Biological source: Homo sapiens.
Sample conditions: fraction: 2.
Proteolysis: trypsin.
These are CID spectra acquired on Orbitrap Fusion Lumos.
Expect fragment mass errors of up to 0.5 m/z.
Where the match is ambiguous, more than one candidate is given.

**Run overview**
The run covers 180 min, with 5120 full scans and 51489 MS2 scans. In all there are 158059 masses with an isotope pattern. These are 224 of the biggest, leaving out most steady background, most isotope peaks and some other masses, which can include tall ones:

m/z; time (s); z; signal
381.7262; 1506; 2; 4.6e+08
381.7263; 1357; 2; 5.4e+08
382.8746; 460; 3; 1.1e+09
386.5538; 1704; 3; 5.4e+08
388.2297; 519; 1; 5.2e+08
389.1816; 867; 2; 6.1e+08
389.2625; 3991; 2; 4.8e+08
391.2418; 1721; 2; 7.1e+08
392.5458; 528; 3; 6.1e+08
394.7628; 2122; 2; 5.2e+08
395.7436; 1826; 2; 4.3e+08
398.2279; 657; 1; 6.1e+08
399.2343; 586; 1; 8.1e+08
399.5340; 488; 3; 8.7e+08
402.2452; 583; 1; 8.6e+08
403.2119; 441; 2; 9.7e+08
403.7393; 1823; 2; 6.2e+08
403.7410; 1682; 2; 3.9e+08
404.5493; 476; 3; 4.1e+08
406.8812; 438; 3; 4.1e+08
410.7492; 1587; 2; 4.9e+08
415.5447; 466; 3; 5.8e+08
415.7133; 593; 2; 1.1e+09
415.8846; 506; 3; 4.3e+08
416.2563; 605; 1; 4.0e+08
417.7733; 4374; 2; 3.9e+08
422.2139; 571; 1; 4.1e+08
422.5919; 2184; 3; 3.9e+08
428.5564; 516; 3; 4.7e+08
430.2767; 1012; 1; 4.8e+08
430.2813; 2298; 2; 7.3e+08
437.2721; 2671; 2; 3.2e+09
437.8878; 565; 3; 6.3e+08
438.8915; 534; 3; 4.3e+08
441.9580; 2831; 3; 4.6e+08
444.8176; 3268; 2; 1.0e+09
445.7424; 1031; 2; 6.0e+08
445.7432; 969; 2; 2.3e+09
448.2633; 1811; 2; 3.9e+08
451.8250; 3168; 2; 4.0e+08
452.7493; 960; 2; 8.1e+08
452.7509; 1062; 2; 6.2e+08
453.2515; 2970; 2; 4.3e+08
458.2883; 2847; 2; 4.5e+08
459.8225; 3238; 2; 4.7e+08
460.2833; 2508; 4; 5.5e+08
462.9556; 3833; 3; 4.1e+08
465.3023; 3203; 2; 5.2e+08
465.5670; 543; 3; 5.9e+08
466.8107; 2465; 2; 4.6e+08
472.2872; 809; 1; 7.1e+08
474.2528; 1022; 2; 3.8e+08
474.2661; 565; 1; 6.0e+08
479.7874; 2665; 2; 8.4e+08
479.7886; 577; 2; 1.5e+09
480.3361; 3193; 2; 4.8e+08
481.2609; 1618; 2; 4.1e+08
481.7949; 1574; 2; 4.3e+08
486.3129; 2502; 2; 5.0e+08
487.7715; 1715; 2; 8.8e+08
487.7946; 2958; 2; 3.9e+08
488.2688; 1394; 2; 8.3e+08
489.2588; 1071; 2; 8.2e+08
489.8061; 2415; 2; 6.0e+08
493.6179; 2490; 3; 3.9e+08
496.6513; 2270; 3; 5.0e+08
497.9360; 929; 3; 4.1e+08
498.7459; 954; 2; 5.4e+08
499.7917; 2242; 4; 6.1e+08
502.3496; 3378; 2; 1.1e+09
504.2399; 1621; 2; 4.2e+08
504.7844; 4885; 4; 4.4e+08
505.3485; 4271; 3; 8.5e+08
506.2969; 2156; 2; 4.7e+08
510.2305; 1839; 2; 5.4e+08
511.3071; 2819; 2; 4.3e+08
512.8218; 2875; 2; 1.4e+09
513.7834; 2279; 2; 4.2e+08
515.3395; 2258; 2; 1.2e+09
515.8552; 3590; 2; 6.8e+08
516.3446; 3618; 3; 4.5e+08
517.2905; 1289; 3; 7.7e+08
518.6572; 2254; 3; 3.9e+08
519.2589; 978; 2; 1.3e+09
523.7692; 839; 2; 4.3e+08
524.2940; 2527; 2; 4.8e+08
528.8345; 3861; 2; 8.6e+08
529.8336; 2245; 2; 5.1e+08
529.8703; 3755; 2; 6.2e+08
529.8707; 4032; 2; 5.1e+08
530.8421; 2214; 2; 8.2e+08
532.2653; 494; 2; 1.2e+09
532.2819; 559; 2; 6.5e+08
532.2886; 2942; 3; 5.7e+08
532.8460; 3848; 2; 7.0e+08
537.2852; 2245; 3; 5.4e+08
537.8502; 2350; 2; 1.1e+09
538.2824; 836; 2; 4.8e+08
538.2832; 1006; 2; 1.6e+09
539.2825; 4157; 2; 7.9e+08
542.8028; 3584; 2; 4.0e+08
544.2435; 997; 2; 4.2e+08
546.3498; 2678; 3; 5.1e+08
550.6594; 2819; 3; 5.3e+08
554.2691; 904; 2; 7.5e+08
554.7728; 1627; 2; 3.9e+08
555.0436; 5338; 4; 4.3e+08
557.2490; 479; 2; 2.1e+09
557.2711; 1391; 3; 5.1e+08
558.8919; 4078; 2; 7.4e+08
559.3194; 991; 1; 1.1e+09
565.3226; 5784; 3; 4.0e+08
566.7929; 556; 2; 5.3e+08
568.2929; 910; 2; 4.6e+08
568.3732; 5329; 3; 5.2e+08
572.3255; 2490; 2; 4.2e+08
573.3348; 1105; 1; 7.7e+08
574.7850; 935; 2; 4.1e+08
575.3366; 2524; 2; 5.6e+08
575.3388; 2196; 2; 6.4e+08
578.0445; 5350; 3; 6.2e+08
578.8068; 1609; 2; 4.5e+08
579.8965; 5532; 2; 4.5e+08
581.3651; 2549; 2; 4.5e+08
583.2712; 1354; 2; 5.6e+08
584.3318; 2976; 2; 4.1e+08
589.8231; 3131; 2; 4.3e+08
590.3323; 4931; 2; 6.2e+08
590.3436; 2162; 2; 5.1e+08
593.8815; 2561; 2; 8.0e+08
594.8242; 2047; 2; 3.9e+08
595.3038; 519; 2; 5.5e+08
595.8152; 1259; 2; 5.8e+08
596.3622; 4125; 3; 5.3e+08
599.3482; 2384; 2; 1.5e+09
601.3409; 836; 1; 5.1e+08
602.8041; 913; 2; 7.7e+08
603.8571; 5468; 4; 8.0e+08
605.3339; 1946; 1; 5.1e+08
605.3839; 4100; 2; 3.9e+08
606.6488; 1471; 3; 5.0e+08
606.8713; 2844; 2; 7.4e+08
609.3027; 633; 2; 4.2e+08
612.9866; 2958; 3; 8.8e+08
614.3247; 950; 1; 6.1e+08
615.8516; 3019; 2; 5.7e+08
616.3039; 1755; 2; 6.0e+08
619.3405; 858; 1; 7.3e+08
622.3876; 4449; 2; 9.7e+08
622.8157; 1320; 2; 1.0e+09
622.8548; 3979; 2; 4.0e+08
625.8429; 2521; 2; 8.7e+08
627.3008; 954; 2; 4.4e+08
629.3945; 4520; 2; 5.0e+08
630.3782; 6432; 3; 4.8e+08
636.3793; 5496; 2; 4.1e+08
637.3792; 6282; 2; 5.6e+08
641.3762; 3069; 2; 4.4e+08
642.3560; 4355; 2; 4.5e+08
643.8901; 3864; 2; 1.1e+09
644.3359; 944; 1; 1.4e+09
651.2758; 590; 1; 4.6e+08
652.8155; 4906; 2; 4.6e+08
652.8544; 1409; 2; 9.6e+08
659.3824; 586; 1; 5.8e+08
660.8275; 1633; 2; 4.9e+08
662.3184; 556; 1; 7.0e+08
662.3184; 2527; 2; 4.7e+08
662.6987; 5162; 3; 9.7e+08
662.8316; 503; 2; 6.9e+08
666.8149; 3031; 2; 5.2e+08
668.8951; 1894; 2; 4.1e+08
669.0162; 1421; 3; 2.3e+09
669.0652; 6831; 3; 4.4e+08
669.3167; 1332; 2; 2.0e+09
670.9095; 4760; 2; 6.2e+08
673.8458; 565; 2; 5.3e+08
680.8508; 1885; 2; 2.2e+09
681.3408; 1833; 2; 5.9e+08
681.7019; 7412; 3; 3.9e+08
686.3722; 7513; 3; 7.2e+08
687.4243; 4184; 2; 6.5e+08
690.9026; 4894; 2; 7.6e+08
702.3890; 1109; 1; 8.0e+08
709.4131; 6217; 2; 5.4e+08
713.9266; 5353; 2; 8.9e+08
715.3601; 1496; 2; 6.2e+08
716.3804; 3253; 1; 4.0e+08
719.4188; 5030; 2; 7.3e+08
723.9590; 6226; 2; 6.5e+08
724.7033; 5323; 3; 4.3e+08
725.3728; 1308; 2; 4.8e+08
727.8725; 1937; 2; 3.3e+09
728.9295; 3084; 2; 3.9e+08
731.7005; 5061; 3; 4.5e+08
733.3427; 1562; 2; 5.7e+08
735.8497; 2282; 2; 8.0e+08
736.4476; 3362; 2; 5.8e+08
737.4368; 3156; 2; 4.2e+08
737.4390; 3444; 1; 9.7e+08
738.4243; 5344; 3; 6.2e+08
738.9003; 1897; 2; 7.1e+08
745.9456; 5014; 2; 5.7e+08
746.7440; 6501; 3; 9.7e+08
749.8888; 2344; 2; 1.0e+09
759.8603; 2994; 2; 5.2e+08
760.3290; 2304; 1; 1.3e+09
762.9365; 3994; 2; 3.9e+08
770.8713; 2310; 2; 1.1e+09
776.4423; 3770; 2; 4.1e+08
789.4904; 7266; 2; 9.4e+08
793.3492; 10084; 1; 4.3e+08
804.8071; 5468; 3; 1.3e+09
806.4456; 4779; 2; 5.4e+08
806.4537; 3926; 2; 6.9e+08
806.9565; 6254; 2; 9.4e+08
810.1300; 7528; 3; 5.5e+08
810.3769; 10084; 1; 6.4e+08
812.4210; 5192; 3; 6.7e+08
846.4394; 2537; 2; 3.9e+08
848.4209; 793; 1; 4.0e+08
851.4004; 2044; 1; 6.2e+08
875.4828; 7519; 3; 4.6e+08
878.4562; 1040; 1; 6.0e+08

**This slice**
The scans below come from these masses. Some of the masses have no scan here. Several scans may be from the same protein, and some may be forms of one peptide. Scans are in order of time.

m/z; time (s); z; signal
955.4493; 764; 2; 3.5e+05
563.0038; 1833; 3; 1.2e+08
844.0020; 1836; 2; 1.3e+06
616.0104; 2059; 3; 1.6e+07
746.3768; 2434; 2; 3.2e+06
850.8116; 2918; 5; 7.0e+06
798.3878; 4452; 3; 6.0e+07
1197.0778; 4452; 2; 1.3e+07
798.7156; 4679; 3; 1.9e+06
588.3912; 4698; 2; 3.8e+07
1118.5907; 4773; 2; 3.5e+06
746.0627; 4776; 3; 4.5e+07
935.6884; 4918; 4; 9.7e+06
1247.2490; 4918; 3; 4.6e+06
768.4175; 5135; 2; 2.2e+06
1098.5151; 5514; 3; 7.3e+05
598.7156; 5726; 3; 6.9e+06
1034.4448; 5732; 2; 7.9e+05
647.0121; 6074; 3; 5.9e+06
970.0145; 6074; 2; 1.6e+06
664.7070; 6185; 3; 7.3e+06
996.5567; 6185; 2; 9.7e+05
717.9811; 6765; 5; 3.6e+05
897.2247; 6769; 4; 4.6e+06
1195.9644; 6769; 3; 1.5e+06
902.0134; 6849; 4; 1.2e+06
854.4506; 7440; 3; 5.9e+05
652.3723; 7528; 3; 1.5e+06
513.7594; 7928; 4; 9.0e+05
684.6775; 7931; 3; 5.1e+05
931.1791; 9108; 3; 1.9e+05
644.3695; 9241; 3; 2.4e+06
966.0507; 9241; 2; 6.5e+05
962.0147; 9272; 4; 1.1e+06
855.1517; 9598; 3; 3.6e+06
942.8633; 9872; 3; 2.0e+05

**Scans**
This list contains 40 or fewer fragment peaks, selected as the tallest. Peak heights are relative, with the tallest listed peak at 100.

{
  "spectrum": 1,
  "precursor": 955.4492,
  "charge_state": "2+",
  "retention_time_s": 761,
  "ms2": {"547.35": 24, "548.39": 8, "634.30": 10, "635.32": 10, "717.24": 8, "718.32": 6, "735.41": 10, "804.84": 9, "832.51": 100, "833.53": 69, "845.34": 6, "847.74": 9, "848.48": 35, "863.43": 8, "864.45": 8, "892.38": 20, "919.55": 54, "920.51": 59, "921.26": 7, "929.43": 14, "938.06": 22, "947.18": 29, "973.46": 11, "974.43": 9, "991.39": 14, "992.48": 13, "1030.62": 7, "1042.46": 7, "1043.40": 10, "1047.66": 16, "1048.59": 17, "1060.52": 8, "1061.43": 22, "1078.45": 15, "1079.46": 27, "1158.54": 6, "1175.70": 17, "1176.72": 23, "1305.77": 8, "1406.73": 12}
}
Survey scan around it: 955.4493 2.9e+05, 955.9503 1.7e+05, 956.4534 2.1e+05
Candidates:
  SQSSDTEQQSPTSGGGK(tmt) | 0.99
Fragment annotation:
547.35 y4
548.39 y4 isotope
634.30 y5
717.24 b7-H2O
735.41 y6 or b7
832.51 y7
833.53 y7 isotope
845.34 b8-H2O
863.43 b8
919.55 y8
973.46 b9-H2O
991.39 b9
1030.62 y9-NH3
1047.66 y9
1060.52 b10-H2O
1061.43 b10-NH3
1078.45 b10
1175.70 y10

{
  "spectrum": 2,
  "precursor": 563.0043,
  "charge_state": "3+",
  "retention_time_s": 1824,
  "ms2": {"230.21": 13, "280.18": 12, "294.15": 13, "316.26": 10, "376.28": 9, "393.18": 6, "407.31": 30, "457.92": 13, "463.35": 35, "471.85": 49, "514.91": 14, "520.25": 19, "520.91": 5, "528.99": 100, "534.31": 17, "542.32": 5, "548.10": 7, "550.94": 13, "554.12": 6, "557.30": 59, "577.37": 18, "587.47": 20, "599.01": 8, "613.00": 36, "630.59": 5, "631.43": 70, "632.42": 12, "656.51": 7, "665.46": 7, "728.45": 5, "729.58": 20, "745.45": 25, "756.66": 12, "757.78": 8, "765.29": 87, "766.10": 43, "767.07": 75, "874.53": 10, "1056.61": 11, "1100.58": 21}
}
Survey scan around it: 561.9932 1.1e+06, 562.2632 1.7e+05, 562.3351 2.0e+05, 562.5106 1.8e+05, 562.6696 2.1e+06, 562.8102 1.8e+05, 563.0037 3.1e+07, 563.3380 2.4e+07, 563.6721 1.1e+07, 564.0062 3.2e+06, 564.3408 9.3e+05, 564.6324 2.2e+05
Candidates:
  (tmt)-K(tmt)PEENPASK(tmt) | 0.99
Fragment annotation:
294.15 b1++
316.26 y4++
376.28 y1
407.31 b3++
463.35 y2
471.85 b4++
528.99 b5++
534.31 y3
550.94 y8++
557.30 p-H2O+++
577.37 b6++
587.47 b1
613.00 b7++
631.43 y4
632.42 y4 isotope
728.45 y5-NH3
745.45 y5
874.53 y6
1056.61 b5
1100.58 y8

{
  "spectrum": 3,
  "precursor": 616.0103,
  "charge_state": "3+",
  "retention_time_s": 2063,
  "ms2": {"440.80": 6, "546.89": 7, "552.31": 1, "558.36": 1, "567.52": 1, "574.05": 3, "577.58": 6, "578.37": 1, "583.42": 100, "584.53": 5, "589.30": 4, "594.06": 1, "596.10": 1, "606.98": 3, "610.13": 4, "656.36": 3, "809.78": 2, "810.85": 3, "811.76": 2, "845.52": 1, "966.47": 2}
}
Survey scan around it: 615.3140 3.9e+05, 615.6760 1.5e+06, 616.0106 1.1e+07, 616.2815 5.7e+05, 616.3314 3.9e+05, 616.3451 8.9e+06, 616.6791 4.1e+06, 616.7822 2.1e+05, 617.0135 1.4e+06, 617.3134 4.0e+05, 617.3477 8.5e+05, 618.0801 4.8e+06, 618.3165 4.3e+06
Candidates: unknown

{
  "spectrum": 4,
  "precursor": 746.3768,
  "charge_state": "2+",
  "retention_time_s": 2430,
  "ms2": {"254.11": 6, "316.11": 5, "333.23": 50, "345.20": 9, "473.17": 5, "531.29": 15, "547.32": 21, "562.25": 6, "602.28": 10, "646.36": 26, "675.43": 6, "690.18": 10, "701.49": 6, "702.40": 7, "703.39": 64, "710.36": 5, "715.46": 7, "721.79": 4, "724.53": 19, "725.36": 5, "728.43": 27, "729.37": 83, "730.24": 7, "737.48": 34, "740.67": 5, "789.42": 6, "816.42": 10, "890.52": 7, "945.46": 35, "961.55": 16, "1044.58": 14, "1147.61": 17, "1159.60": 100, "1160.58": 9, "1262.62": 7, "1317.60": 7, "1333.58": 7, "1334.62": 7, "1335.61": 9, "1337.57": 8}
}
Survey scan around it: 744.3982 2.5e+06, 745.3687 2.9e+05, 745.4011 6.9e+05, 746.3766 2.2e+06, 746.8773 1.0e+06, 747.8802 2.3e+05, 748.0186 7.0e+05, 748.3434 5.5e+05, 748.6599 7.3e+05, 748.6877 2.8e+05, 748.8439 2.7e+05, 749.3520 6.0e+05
Candidates:
  (tmt)-DGEATLEVDGTR | 0.99
Fragment annotation:
316.11 y3-NH3
333.23 y3
345.20 b1
531.29 b3
547.32 y5
602.28 b4
675.43 a5
703.39 b5
737.48 p-H2O++
789.42 y7
816.42 b6
890.52 y8
945.46 b7
961.55 y9
1044.58 b8
1147.61 y11
1159.60 b9
1160.58 b9 isotope
1317.60 b11

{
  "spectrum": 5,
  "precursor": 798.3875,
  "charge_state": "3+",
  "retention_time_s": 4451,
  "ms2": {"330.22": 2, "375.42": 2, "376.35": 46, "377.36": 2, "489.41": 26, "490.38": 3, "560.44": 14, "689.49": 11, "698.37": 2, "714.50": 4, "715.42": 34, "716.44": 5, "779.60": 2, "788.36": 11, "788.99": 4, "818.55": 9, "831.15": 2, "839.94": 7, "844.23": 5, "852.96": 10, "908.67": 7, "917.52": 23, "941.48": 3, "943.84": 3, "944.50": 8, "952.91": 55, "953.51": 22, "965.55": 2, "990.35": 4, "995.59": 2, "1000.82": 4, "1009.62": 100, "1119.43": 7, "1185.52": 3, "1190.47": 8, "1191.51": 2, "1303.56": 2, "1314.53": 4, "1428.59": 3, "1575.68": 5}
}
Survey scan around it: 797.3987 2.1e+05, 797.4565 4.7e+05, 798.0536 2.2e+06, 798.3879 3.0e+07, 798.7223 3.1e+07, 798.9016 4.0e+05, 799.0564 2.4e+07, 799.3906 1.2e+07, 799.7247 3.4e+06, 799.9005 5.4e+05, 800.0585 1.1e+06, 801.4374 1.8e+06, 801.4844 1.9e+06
Candidates:
  (tmt)-NENGAPEDEENFEEAIK(tmt) | 0.99
Fragment annotation:
376.35 y1
377.36 y1 isotope
489.41 y2
490.38 y2 isotope
560.44 y3
689.49 y4
715.42 b5
716.44 b5 isotope
788.36 b12++
818.55 y5
839.94 y12++
852.96 b13++
908.67 b14-H2O++
917.52 b14++
941.48 b7
952.91 b15++
965.55 y6
1009.62 b16++
1185.52 b9
1314.53 b10
1428.59 b11
1575.68 b12

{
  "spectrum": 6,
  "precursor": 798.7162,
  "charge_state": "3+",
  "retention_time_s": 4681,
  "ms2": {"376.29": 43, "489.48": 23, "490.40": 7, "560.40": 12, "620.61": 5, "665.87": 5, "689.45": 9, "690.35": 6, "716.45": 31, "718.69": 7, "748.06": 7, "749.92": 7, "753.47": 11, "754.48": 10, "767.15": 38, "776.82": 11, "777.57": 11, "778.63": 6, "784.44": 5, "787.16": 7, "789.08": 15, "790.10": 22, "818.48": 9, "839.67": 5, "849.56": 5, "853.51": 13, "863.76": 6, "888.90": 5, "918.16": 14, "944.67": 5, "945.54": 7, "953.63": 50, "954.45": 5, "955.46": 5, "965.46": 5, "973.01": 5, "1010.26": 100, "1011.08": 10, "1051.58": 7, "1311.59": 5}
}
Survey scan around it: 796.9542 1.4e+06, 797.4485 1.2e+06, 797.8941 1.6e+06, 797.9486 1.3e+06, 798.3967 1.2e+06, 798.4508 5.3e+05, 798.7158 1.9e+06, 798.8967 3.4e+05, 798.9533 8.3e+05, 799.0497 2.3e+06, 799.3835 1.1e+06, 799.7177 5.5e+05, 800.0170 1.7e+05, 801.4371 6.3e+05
Against scan 5, the neutral mass is about 0.99 Da heavier. The peaks in common include that scan's y1, y2, y3, y4, y5 and y6.
Candidates:
  (tmt)-NEN(deam)GAPEDEENFEEAIK(tmt) | 0.75
  (tmt)-N(deam)ENGAPEDEENFEEAIK(tmt) | 0.15
Fragment annotation (first sequence):
376.29 y1
489.48 y2
490.40 y2 isotope
560.40 y3
689.45 y4
716.45 b5
789.08 b12++
818.48 y5
853.51 b13++
918.16 b14++
953.63 b15++
965.46 y6
1010.26 b16++

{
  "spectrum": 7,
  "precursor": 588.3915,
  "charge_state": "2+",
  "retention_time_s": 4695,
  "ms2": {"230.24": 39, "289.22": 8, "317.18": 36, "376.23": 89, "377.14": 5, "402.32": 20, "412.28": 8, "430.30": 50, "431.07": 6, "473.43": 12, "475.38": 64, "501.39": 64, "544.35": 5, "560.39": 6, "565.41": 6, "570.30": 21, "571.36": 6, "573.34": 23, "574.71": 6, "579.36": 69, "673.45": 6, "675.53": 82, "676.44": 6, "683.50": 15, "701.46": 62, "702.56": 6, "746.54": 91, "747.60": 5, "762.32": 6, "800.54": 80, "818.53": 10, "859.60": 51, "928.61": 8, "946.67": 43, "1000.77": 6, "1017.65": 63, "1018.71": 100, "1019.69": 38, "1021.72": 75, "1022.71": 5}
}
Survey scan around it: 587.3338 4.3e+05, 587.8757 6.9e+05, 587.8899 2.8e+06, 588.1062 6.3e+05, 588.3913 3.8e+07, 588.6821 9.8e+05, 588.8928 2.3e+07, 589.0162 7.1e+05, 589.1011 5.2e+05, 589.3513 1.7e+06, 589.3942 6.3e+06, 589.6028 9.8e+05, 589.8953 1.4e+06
Candidates:
  (tmt)-SIASLVK(tmt) | 0.80
  something else | 0.20
Fragment annotation:
289.22 a1
317.18 b1
376.23 y1
377.14 y1 isotope
402.32 a2
412.28 b2-H2O
430.30 b2
473.43 a3
475.38 y2
501.39 b3
560.39 a4
570.30 b4-H2O
579.36 p-H2O++
673.45 a5
675.53 y4
676.44 y4 isotope
683.50 b5-H2O
701.46 b5
702.56 b5 isotope
746.54 y5
747.60 y5 isotope
800.54 b6
859.60 y6

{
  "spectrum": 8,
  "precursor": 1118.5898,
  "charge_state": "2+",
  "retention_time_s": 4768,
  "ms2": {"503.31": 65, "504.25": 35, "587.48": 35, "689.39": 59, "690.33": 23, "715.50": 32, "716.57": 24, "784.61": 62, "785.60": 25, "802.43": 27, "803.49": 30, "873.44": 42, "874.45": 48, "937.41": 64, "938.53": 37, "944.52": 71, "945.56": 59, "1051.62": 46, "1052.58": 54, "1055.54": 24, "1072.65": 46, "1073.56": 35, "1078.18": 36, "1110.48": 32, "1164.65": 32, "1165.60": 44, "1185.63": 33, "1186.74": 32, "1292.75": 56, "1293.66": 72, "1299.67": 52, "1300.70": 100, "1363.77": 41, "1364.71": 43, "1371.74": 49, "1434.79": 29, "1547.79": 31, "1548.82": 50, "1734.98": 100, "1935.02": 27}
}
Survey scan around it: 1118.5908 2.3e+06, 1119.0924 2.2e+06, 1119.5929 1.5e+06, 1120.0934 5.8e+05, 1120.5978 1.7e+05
Candidates:
  (tmt)-K(tmt)QC(triox)ANLQAAIADAEQR | 0.85
  something else | 0.15
Fragment annotation:
503.31 y4
587.48 b1
689.39 y6
690.33 y6 isotope
715.50 b2
802.43 y7
873.44 y8
937.41 b4
938.53 b4 isotope
944.52 y9
1051.62 b5
1055.54 y10-NH3
1072.65 y10
1073.56 y10 isotope
1164.65 b6
1185.63 y11
1292.75 b7
1299.67 y12
1363.77 b8
1364.71 b8 isotope
1434.79 b9
1547.79 b10

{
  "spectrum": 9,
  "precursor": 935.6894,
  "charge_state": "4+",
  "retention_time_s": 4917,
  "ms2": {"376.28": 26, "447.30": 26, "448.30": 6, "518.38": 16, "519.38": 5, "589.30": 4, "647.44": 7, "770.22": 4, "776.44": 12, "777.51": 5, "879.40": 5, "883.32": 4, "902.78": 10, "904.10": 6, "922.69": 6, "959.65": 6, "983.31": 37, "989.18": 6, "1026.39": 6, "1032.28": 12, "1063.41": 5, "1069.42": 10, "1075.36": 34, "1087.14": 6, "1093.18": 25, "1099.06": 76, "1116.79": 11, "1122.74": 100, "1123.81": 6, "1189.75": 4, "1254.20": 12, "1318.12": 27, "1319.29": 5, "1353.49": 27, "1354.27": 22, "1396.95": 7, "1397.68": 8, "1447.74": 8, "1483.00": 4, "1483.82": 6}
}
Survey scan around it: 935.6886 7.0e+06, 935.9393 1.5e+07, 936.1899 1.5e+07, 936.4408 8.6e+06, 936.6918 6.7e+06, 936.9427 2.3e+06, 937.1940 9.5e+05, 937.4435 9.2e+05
Candidates:
  (ac)-AGVEEVAASGSHLNGDLDPDDREEGAASTAEEAAK(tmt) | 0.90
Fragment annotation:
376.28 y1
447.30 y2
448.30 y2 isotope
518.38 y3
519.38 y3 isotope
589.30 y10++
647.44 y4
776.44 y5
777.51 y5 isotope
902.78 b27+++
1353.49 b27++
1396.95 b28++
1483.00 b30++

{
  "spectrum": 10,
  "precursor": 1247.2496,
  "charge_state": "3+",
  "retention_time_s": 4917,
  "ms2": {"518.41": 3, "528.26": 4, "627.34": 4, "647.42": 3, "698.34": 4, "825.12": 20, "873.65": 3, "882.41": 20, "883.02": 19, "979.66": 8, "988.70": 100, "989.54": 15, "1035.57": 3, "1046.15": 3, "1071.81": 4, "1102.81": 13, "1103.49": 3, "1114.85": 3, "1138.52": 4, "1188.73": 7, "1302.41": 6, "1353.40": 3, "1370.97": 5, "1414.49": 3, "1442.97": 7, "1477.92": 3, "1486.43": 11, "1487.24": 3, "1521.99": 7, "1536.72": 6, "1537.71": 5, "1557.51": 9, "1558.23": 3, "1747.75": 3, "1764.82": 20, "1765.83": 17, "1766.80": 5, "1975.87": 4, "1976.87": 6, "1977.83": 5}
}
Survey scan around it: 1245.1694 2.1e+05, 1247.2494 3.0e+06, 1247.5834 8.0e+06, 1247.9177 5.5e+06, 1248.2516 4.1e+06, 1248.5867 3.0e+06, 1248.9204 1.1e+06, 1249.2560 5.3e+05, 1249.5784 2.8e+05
The same neutral mass as scan 9, at another charge and at about the same time. Shared peaks include scan 9's b27++, y3 and y4.
Candidates:
  (ac)-AGVEEVAASGSHLNGDLDPDDREEGAASTAEEAAK(tmt) | 0.99
Fragment annotation:
518.41 y3
528.26 b5
627.34 b6
647.42 y4
698.34 b7
882.41 y15++
883.02 b18++
979.66 y17-H2O++
988.70 y17++
1035.57 y8
1046.15 y18++
1071.81 y30+++
1102.81 y19++
1114.85 y31+++
1188.73 y21++
1302.41 y23++
1353.40 b27++
1370.97 y24++
1414.49 y25++
1442.97 y26++
1486.43 y27++
1521.99 y28++
1536.72 b16
1537.71 b16 isotope
1557.51 y29++
1747.75 b18-NH3
1764.82 b18
1765.83 b18 isotope
1975.87 y17
1976.87 b20
1977.83 b20 isotope

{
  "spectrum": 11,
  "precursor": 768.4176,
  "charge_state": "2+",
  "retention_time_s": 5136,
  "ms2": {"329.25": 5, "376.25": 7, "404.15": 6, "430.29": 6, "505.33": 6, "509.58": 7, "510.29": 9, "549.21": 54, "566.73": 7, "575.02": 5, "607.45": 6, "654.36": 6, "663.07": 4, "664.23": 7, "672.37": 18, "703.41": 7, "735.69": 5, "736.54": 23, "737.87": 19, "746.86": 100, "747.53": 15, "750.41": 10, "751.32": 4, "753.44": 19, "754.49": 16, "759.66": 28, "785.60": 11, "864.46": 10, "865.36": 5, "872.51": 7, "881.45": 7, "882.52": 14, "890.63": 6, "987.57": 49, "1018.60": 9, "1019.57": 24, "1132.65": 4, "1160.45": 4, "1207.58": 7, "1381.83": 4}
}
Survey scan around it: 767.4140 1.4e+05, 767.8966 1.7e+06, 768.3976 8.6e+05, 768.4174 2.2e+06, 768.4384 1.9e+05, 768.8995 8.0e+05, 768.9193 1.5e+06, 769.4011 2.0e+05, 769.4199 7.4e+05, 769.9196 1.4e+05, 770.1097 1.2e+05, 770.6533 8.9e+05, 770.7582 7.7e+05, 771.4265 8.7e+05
Candidates:
  (tmt)-VTLELSN(deam)GSMVR | 0.99
Fragment annotation:
329.25 b1
376.25 y7++
430.29 b2
549.21 y5
654.36 b4-H2O
664.23 y6
672.37 b4
759.66 p-H2O++
785.60 b5
864.46 y8
865.36 y8 isotope
872.51 b6
987.57 b7
1207.58 y11

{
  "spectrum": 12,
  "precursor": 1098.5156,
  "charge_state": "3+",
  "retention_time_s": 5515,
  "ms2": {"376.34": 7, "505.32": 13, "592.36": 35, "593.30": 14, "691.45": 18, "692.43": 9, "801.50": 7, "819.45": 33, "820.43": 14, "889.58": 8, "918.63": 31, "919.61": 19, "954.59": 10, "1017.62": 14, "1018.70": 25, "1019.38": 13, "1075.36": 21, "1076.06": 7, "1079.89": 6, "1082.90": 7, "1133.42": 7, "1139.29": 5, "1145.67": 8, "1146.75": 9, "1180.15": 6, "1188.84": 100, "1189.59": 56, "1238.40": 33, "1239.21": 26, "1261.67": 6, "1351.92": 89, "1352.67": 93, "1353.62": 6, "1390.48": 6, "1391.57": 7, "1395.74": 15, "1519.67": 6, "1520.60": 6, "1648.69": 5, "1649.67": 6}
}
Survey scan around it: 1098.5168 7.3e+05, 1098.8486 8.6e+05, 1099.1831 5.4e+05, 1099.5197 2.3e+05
Candidates:
  (tmt)-GAEEEEEEEEEEEEELQVVQVSEK(tmt) | 0.99
Fragment annotation:
376.34 y1
505.32 y2
592.36 y3
593.30 y3 isotope
691.45 y4
692.43 y4 isotope
801.50 y5-H2O
819.45 y5
820.43 y5 isotope
889.58 b13++
918.63 y6
919.61 y6 isotope
1017.62 y7
1018.70 b15++
1075.36 b16++
1139.29 b17++
1145.67 y8
1188.84 b18++
1238.40 b19++
1261.67 b9
1351.92 b21++
1390.48 b10
1519.67 b11
1520.60 b11 isotope
1648.69 b12
1649.67 b12 isotope

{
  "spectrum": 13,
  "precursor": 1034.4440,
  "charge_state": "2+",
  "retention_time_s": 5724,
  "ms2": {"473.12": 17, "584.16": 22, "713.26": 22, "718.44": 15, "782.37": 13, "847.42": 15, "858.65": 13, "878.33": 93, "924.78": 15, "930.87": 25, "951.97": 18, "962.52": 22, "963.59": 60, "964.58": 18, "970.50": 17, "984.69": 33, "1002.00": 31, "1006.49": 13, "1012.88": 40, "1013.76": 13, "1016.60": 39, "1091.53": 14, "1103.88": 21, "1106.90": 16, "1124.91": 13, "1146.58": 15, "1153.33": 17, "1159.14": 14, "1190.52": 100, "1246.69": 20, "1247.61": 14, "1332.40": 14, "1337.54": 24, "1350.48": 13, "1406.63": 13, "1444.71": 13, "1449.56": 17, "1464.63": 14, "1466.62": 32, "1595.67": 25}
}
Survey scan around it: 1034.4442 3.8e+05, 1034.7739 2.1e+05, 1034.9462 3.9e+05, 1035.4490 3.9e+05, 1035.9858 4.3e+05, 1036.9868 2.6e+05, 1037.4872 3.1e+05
Candidates:
  (tmt)-M(ox)NQVEDEVFEEFC(triox)R | 0.85
  something else | 0.15
Fragment annotation:
473.12 y3
584.16 y4-H2O
713.26 y5-H2O
718.44 b4
847.42 b5
878.33 y6
962.52 b6
1091.53 b7
1190.52 b8
1332.40 y10-H2O
1337.54 b9
1350.48 y10
1449.56 y11
1466.62 b10
1595.67 b11

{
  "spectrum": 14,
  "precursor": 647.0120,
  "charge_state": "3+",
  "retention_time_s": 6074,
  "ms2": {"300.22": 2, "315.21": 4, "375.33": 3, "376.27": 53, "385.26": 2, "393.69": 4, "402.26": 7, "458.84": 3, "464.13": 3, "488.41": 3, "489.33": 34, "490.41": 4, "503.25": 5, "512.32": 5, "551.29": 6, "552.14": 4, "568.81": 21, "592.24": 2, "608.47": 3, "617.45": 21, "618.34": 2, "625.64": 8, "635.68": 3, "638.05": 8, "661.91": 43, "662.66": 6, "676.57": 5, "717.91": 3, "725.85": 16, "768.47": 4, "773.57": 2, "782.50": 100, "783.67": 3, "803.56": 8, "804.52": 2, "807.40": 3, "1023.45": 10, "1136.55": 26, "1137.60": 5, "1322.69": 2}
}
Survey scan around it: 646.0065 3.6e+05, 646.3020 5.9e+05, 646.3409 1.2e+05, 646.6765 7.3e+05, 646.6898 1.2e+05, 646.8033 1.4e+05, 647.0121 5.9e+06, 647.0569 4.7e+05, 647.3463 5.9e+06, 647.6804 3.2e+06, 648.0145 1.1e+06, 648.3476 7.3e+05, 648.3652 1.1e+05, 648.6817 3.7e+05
Candidates:
  (tmt)-EMSETSELWQIK(tmt) | 0.99
Fragment annotation:
376.27 y1
402.26 y4++
458.84 y5++
489.33 y2
503.25 b7-H2O++
512.32 b7++
568.81 b8++
608.47 y8-H2O++
617.45 y3
618.34 y3 isotope
661.91 b9++
725.85 b10++ or y10++
773.57 b11-H2O++
782.50 b11++
803.56 y4
804.52 y4 isotope
807.40 b5
1023.45 b7
1136.55 b8
1137.60 b8 isotope
1322.69 b9

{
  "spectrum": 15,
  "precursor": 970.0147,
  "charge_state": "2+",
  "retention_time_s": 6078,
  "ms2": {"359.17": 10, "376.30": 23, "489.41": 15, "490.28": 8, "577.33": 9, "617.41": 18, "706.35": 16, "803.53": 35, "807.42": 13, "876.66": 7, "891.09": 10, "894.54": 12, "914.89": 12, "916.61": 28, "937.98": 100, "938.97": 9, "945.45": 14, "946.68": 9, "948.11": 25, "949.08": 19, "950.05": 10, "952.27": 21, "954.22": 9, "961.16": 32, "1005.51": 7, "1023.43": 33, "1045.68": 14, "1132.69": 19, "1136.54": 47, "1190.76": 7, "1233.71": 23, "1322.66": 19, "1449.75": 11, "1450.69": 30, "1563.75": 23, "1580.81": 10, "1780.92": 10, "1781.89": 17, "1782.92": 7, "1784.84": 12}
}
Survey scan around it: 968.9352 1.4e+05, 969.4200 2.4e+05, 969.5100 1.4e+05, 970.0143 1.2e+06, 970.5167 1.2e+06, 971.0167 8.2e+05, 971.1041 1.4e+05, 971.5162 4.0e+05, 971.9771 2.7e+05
The same neutral mass as scan 14, in a different charge state and at about the same time. Recurring here: scan 14's b5, b7, b8, b9, y1, y2, y3 and y4.
Candidates:
  (tmt)-EMSETSELWQIK(tmt) | 0.99
Fragment annotation:
359.17 b1
376.30 y1
489.41 y2
490.28 b2
577.33 b3
617.41 y3
706.35 b4
803.53 y4
807.42 b5
876.66 b6-H2O
894.54 b6
916.61 y5
961.16 p-H2O++
1005.51 b7-H2O
1023.43 b7
1045.68 y6
1132.69 y7
1136.54 b8
1233.71 y8
1322.66 b9
1449.75 y10
1450.69 b10
1563.75 b11
1580.81 y11

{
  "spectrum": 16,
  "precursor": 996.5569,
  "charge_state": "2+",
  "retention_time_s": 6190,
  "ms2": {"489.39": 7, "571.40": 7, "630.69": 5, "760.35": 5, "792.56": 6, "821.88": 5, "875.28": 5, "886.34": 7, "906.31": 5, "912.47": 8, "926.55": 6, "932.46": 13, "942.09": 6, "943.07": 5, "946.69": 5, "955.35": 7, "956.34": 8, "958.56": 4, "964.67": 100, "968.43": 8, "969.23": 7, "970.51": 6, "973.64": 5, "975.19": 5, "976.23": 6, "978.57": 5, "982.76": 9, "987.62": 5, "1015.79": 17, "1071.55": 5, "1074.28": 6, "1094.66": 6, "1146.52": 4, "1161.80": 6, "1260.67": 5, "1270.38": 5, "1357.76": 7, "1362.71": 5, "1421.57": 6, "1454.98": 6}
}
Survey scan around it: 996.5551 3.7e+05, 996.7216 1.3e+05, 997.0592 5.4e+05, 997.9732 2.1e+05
Candidates:
  (tmt)-IIDETM(ox)AQLQDLK(tmt) | 0.90
Fragment annotation:
489.39 y2
571.40 b3
973.64 y6
987.62 p-H2O++
1260.67 b9

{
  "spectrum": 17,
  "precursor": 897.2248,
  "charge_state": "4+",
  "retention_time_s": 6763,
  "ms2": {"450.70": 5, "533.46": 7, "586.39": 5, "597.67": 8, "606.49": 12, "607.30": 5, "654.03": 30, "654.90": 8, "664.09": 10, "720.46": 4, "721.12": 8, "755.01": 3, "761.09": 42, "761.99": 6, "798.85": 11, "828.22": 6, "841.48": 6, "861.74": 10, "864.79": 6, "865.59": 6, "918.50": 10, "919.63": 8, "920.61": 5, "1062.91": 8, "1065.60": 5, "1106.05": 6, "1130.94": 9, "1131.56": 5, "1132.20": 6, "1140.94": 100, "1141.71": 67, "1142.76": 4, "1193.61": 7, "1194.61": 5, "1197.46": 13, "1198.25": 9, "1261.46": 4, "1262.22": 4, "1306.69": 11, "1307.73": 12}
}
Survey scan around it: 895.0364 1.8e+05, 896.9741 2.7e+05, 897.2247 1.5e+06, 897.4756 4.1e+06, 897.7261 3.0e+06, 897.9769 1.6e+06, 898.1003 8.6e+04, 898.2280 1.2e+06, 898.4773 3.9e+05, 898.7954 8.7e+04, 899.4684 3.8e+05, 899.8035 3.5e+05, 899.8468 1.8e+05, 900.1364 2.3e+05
Candidates:
  (tmt)-NLESSTGFQIPSQELASQIDPQK(tmt)DIEPR | 0.90
Fragment annotation:
586.39 b3
606.49 y8++
654.03 b10++
664.09 y9++
720.46 y10++
761.09 y18+++
798.85 y19+++
828.22 y12++
918.50 b7
1065.60 b8
1130.94 b19++
1140.94 y18++
1197.46 y19++
1261.46 y20++
1306.69 b10

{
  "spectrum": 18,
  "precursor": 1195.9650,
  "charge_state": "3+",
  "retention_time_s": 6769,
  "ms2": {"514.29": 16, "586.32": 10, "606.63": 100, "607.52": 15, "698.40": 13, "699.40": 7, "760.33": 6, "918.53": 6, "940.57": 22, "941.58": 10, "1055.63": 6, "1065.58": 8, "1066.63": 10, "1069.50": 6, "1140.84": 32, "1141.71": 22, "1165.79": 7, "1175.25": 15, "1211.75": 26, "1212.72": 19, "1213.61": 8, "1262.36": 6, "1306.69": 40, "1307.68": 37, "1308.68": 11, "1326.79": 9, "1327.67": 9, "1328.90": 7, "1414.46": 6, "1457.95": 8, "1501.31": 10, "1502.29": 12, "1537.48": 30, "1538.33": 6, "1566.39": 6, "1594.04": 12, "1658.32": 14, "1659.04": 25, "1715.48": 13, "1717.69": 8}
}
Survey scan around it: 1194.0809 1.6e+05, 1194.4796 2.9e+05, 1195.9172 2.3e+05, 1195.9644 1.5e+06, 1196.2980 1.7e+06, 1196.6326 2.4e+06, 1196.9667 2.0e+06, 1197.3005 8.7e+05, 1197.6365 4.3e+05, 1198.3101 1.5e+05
The same neutral mass as scan 17, at another charge and at about the same time. Shared peaks include that scan's b3, b7, b8, b10, y8++ and y18++.
Candidates:
  (tmt)-NLESSTGFQIPSQELASQIDPQK(tmt)DIEPR | 0.90
Fragment annotation:
514.29 y4
586.32 b3
606.63 y8++
760.33 b5
918.53 b7
1065.58 b8
1140.84 y18++
1211.75 y8
1212.72 y8 isotope
1306.69 b10
1307.68 b10 isotope
1326.79 y9
1327.67 y9 isotope
1658.32 b26++

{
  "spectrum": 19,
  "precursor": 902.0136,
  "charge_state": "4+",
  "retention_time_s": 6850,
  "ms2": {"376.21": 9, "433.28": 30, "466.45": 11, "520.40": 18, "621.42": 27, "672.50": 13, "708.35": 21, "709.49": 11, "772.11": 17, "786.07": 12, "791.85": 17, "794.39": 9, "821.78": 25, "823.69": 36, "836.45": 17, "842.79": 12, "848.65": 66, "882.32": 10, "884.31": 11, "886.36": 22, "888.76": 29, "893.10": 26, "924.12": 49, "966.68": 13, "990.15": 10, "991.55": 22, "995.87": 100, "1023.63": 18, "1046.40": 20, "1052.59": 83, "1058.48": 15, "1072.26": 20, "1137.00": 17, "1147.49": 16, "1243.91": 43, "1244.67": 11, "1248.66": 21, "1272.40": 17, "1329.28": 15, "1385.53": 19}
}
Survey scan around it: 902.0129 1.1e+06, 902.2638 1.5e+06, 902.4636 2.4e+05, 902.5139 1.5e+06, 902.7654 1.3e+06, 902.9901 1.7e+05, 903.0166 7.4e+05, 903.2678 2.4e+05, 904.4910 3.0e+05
Candidates:
  (tmt)-SLSGK(tmt)PSGSLGIVSNNSVETIGLLQSTSGK(tmt) | 0.90
Fragment annotation:
376.21 y1
433.28 y2
466.45 b5++
520.40 y3
621.42 y4
708.35 y5
709.49 y5 isotope
772.11 b12++
821.78 b13++
836.45 y6
882.32 y15++
1072.26 b18++
1137.00 b19++
1243.91 b21++
1272.40 b22++
1385.53 b24++

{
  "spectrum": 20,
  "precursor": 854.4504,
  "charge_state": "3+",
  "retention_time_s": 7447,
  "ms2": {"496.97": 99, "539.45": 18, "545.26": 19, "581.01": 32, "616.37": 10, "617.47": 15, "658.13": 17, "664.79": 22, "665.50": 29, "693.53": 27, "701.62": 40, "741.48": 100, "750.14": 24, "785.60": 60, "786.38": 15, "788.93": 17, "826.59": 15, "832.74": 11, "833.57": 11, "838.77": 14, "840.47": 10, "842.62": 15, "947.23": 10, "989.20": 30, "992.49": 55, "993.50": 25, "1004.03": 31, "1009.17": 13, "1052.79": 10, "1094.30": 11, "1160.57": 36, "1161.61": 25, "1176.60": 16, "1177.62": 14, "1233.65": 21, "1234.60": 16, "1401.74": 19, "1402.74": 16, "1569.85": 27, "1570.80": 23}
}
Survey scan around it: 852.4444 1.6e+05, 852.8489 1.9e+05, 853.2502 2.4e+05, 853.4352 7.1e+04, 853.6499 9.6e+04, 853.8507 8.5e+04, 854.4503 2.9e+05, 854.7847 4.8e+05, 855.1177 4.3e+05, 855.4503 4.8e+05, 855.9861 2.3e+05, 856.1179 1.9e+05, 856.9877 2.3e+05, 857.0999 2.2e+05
Candidates:
  (tmt)-SLWSSLC(cam)LGPAPAPPGPVSPEGR | 0.90
Fragment annotation:
496.97 y10++
545.26 y5
581.01 y12++
616.37 b3 or y13++
617.47 b9++
664.79 y14++
693.53 y15++
701.62 b11++
741.48 y7
750.14 y16++ or b12++
785.60 b13++
992.49 y10
993.50 y10 isotope
1009.17 b18++
1052.79 b19++
1160.57 y12
1161.61 y12 isotope
1176.60 b8
1177.62 b8 isotope
1233.65 b9
1234.60 b9 isotope
1401.74 b11
1402.74 b11 isotope
1569.85 b13
1570.80 b13 isotope

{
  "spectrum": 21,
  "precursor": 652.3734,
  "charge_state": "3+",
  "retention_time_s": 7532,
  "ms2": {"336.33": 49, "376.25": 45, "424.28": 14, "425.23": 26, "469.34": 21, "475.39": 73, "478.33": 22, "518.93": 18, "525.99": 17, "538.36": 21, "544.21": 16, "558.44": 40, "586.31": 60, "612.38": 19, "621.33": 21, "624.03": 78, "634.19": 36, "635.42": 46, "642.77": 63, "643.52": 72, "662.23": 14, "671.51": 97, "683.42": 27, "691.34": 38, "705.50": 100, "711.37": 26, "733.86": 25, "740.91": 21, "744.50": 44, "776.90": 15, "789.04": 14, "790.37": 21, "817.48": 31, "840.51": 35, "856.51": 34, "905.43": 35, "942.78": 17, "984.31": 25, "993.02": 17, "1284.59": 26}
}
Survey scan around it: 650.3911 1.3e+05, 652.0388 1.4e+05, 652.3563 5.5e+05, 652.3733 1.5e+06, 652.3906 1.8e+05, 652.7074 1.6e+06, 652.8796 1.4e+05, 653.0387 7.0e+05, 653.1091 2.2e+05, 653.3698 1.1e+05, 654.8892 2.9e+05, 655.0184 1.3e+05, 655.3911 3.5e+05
Candidates:
  (tmt)-GLFM(ox)NSEFLPVVK(tmt) | 0.90
Fragment annotation:
336.33 y4++
376.25 y1
475.39 y2
586.31 b8++
642.77 b9++
671.51 y4
691.34 b10++
740.91 b11++
790.37 b12++ or b5-H2O
1284.59 b9

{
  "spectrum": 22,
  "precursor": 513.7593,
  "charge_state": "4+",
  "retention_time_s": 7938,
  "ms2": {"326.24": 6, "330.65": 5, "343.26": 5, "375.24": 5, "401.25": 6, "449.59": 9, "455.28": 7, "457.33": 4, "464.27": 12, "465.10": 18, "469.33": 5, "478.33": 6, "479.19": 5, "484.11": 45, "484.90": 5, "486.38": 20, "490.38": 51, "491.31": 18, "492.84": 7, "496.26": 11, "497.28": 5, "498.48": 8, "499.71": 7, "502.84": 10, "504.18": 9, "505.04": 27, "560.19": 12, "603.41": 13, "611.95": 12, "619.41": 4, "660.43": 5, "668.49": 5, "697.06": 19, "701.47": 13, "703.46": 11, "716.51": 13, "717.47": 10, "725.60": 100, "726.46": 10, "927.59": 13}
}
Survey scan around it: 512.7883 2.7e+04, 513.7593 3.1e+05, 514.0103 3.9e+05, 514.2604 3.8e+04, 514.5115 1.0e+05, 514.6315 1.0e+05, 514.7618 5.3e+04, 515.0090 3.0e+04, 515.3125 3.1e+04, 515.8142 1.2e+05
Candidates:
  (tmt)-LFIGGLSFETTDESLR, carrying a calcium ion in place of two protons (+37.947 Da) at an undetermined site | 0.90
Fragment annotation:
343.26 b1
375.24 y3
490.38 b2
491.31 b2 isotope
504.18 y4
603.41 b3
611.95 y10++
619.41 y5
660.43 b4
668.49 y11++
697.06 y12++
716.51 y13-H2O++
725.60 y13++

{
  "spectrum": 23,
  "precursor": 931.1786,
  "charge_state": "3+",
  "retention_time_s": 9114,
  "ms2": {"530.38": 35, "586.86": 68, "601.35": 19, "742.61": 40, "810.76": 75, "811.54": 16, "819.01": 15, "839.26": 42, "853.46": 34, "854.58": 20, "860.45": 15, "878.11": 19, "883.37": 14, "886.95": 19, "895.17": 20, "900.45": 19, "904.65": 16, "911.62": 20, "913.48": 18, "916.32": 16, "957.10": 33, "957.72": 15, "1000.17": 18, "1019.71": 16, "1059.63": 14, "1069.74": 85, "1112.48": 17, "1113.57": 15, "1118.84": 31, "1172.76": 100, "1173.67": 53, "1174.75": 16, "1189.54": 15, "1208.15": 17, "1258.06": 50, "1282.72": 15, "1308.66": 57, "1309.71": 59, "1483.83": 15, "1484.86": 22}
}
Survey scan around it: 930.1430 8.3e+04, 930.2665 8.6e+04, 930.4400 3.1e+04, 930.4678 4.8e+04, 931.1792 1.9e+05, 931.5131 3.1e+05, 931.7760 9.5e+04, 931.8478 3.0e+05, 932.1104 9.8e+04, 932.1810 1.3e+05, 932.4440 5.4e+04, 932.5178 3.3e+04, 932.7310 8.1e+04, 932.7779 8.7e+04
Candidates:
  (tmt)-SPVLTFAGGLPDVPVTSAPVTAFYR | 0.90
Fragment annotation:
530.38 b9++
586.86 b10++
742.61 b13++
810.76 y15++
853.46 y7
854.58 y7 isotope
1059.63 b9
1112.48 y10
1113.57 y10 isotope
1118.84 b21++
1172.76 b10
1173.67 b10 isotope
1189.54 y23++
1308.66 y12
1483.83 b13

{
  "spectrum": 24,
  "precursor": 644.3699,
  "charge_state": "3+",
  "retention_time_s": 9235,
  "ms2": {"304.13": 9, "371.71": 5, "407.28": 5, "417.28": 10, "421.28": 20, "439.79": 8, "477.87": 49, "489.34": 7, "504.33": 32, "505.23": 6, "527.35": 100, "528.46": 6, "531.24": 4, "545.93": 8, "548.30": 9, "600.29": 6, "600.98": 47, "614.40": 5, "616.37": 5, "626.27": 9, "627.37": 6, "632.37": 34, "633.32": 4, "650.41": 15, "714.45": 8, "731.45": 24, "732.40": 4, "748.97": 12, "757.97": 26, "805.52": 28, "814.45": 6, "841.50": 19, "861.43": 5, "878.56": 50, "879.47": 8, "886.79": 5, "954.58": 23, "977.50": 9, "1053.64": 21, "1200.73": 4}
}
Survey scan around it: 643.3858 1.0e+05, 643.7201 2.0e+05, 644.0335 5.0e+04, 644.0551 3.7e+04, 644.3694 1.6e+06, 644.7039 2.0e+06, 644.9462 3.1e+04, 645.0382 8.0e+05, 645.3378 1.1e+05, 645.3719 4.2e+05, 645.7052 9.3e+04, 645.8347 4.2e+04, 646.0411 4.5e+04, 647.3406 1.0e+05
Candidates:
  (tmt)-GFNPPVLVFVQSIER | 0.99
Fragment annotation:
304.13 y2
371.71 b5++
417.28 y3
421.28 b6++
439.79 y7++
477.87 b7++
489.34 y8++
504.33 y4
505.23 y4 isotope
527.35 b8++
531.24 b3-NH3
545.93 y9++
548.30 b3
600.98 b9++
614.40 y5-H2O
632.37 y5
633.32 y5 isotope
650.41 b10++
731.45 y6
732.40 y6 isotope
748.97 b12-H2O++
757.97 b12++
805.52 b13-H2O++
841.50 b6
861.43 y7-NH3
878.56 y7
879.47 y7 isotope
954.58 b7
977.50 y8
1053.64 b8
1200.73 b9

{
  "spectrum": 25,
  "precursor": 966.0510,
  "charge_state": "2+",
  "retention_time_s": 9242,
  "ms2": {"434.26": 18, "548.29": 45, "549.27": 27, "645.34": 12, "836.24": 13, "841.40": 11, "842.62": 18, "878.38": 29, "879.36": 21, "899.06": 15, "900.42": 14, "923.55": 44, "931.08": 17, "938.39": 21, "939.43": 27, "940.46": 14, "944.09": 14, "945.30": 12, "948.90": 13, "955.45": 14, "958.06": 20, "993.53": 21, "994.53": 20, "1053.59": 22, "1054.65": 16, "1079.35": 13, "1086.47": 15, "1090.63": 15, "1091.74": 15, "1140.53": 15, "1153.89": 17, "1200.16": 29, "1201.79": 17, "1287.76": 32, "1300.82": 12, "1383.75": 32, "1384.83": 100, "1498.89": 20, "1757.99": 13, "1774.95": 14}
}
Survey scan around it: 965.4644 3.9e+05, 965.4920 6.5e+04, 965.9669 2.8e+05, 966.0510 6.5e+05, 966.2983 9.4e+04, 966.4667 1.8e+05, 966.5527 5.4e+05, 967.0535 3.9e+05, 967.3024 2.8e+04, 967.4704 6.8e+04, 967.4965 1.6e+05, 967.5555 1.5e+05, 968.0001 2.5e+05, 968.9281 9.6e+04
The same neutral mass as scan 24, at another charge and at about the same time. Shared peaks include that scan's b3, b6, b8 and y7.
Candidates:
  (tmt)-GFNPPVLVFVQSIER | 0.90
Fragment annotation:
434.26 b2
548.29 b3
645.34 b4
841.40 b6
878.38 y7
879.36 y7 isotope
1053.59 b8
1054.65 b8 isotope
1090.63 y9
1383.75 y12

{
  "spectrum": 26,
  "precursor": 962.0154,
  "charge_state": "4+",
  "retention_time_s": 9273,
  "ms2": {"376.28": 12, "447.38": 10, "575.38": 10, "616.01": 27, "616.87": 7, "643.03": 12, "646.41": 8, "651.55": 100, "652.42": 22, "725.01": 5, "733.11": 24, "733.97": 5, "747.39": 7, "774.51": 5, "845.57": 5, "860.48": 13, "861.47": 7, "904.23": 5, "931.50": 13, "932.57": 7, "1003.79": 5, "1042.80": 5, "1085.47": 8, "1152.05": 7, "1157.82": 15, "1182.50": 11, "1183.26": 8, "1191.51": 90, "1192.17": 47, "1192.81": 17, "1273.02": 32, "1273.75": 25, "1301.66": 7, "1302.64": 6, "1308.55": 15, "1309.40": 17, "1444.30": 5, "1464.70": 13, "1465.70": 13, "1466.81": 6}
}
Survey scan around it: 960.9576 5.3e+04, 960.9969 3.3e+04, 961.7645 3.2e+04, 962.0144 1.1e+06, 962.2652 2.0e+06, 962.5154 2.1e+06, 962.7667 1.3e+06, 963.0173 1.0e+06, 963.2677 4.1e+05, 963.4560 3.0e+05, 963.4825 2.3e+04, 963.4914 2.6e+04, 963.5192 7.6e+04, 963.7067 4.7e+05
Candidates:
  (tmt)-YGPEALAGNQAYPSLLEAQEDVLLLDAQAQAK(tmt) | 0.90
Fragment annotation:
376.28 y1
447.38 y2
575.38 y3
616.01 b10++
646.41 y4
651.55 b11++
733.11 b12++
747.39 b5
774.51 y5
845.57 y6
860.48 b6
861.47 b6 isotope
931.50 b7
932.57 b7 isotope
1042.80 y17++
1085.47 b9-NH3
1157.82 b20-H2O++
1191.51 y20++
1273.02 y21++
1273.75 b22++
1301.66 b11
1302.64 b11 isotope
1308.55 y22++
1464.70 b12
1465.70 b12 isotope

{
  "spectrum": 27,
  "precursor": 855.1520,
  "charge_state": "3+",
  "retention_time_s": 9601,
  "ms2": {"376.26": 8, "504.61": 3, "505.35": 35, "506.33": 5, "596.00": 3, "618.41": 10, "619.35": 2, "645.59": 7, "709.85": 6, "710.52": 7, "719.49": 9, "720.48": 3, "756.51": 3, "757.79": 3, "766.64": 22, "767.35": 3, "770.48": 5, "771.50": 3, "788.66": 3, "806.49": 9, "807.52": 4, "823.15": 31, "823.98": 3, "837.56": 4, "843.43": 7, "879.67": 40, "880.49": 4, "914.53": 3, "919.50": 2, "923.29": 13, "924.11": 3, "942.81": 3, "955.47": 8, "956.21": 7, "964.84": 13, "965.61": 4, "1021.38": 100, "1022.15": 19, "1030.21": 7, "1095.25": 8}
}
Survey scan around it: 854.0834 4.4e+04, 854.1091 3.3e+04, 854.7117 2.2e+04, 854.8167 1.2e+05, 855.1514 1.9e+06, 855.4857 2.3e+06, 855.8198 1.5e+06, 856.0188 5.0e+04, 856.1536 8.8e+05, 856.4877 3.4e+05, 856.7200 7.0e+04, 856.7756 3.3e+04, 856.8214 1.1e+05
Candidates:
  (tmt)-TVATSGNMQAVELLLSTLEK(tmt) | 0.90
Fragment annotation:
376.26 y1
505.35 y2
506.33 y2 isotope
596.00 b10++
618.41 y3
619.35 y3 isotope
645.59 b11++
709.85 b12++
719.49 y4
720.48 y4 isotope
766.64 b13++
806.49 y5
807.52 y5 isotope
823.15 b14++
879.67 b15++
919.50 y6
923.29 b16++
964.84 b17-H2O++
1021.38 b18-H2O++
1030.21 b18++

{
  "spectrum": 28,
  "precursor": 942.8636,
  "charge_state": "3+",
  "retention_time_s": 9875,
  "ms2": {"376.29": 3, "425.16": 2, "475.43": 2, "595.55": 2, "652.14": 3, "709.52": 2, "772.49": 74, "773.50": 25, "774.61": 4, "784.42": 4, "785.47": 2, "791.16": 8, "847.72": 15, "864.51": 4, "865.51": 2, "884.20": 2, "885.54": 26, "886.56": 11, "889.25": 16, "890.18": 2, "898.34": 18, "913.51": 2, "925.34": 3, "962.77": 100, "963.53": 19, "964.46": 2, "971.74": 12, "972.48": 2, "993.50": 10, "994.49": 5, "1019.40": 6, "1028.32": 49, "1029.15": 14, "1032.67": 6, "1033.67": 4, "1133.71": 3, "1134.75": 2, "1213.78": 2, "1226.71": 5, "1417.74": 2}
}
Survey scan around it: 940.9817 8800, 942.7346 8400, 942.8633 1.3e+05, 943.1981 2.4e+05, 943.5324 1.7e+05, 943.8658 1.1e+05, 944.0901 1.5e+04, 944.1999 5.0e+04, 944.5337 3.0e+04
Candidates:
  (tmt)-MYIQVEPVLDYLTFLPAEVK(tmt) | 0.90
Fragment annotation:
376.29 y1
475.43 y2
709.52 b10++
772.49 y5
773.50 y5 isotope
791.16 b11++
847.72 b12++
864.51 b5
865.51 b5 isotope
885.54 y6
886.56 y6 isotope
889.25 b13-H2O++
898.34 b13++
962.77 b14-H2O++
971.74 b14++
993.50 b6
994.49 b6 isotope
1028.32 b15++
1032.67 y7
1033.67 y7 isotope
1133.71 y8
1134.75 y8 isotope
1417.74 b10

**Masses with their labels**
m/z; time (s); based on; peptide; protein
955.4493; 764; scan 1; SQSSDTEQQSPTSGGGK(tmt); EIF4B
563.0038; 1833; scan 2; (tmt)-K(tmt)PEENPASK(tmt); EIF4B
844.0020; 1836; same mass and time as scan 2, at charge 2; (tmt)-K(tmt)PEENPASK(tmt); EIF4B
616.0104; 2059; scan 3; unlabelled; -
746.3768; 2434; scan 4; (tmt)-DGEATLEVDGTR; GAS6
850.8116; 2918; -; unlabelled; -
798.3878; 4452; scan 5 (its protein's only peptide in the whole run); (tmt)-NENGAPEDEENFEEAIK(tmt); NAE1 (rests on one peptide)
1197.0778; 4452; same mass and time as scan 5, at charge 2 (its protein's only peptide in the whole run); (tmt)-NENGAPEDEENFEEAIK(tmt); NAE1 (rests on one peptide)
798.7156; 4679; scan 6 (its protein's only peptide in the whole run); (tmt)-NEN(deam)GAPEDEENFEEAIK(tmt) (site uncertain); NAE1 (rests on one peptide)
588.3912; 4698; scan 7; (tmt)-SIASLVK(tmt) (uncertain); RCOR1, if the peptide is right
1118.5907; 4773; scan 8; (tmt)-K(tmt)QC(triox)ANLQAAIADAEQR; KRT6A (or a close relative)
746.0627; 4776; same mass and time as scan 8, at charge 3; (tmt)-K(tmt)QC(triox)ANLQAAIADAEQR; KRT6A (or a close relative)
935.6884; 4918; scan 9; (ac)-AGVEEVAASGSHLNGDLDPDDREEGAASTAEEAAK(tmt); METAP2
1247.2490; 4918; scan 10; (ac)-AGVEEVAASGSHLNGDLDPDDREEGAASTAEEAAK(tmt); METAP2
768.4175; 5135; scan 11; (tmt)-VTLELSN(deam)GSMVR; ANAPC1
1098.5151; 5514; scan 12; (tmt)-GAEEEEEEEEEEEEELQVVQVSEK(tmt); TIMELESS
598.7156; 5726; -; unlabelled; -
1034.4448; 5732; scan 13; (tmt)-M(ox)NQVEDEVFEEFC(triox)R; SMC1A
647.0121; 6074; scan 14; (tmt)-EMSETSELWQIK(tmt); ANAPC1
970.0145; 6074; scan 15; (tmt)-EMSETSELWQIK(tmt); ANAPC1
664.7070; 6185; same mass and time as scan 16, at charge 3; (tmt)-IIDETM(ox)AQLQDLK(tmt); SMC1A
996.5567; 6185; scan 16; (tmt)-IIDETM(ox)AQLQDLK(tmt); SMC1A
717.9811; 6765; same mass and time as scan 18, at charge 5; (tmt)-NLESSTGFQIPSQELASQIDPQK(tmt)DIEPR; ZNF281
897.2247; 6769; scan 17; (tmt)-NLESSTGFQIPSQELASQIDPQK(tmt)DIEPR; ZNF281
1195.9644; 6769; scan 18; (tmt)-NLESSTGFQIPSQELASQIDPQK(tmt)DIEPR; ZNF281
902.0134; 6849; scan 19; (tmt)-SLSGK(tmt)PSGSLGIVSNNSVETIGLLQSTSGK(tmt); ZNF281
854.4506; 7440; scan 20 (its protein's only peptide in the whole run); (tmt)-SLWSSLC(cam)LGPAPAPPGPVSPEGR; ADPGK (rests on one peptide)
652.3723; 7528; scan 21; (tmt)-GLFM(ox)NSEFLPVVK(tmt); ANAPC1
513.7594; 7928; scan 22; (tmt)-LFIGGLSFETTDESLR plus a calcium ion in place of two protons (+37.947 Da), site not determined; HNRNPA1 (or a close relative)
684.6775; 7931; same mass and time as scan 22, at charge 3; (tmt)-LFIGGLSFETTDESLR + a calcium ion in place of two protons (+37.947 Da) (site open); HNRNPA1 (or a close relative)
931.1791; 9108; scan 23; (tmt)-SPVLTFAGGLPDVPVTSAPVTAFYR; GAS6
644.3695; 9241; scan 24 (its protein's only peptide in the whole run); (tmt)-GFNPPVLVFVQSIER; DDX52 (rests on one peptide)
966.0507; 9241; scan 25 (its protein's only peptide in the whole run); (tmt)-GFNPPVLVFVQSIER; DDX52 (rests on one peptide)
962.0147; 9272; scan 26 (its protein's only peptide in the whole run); (tmt)-YGPEALAGNQAYPSLLEAQEDVLLLDAQAQAK(tmt); CUL7 (rests on one peptide)
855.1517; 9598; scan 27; (tmt)-TVATSGNMQAVELLLSTLEK(tmt); IFIH1
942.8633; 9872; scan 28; (tmt)-MYIQVEPVLDYLTFLPAEVK(tmt); IFIH1

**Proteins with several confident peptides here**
- Scans 1 and 2: 2 peptides of Eukaryotic translation initiation factor 4B (EIF4B, P23588). These scans cover residues 495-511 and 578-586 of its 611 residues.
- Scans 4 and 23: 2 peptides of Growth arrest-specific protein 6 (GAS6, Q14393). These scans cover residues 583-594 and 617-641 of its 678 residues.
- Scans 11, 14, 15 and 21: 3 peptides of Anaphase-promoting complex subunit 1 (ANAPC1, Q9H1A4). These scans cover residues 595-606, 1804-1815 and 1837-1849 of its 1944 residues.
- Scans 13 and 16: 2 peptides of Structural maintenance of chromosomes protein 1A (SMC1A, Q14683). These scans cover residues 769-782 and 862-874 of its 1233 residues.
- Scans 17, 18 and 19: 2 peptides of Zinc finger protein 281 (ZNF281, Q9Y2X9). These scans cover residues 494-523 and 796-823 of its 895 residues.
- Scans 27 and 28: 2 peptides of Interferon-induced helicase C domain-containing protein 1 (IFIH1, Q9BYX4). These scans cover residues 24-43 and 49-68 of its 1025 residues.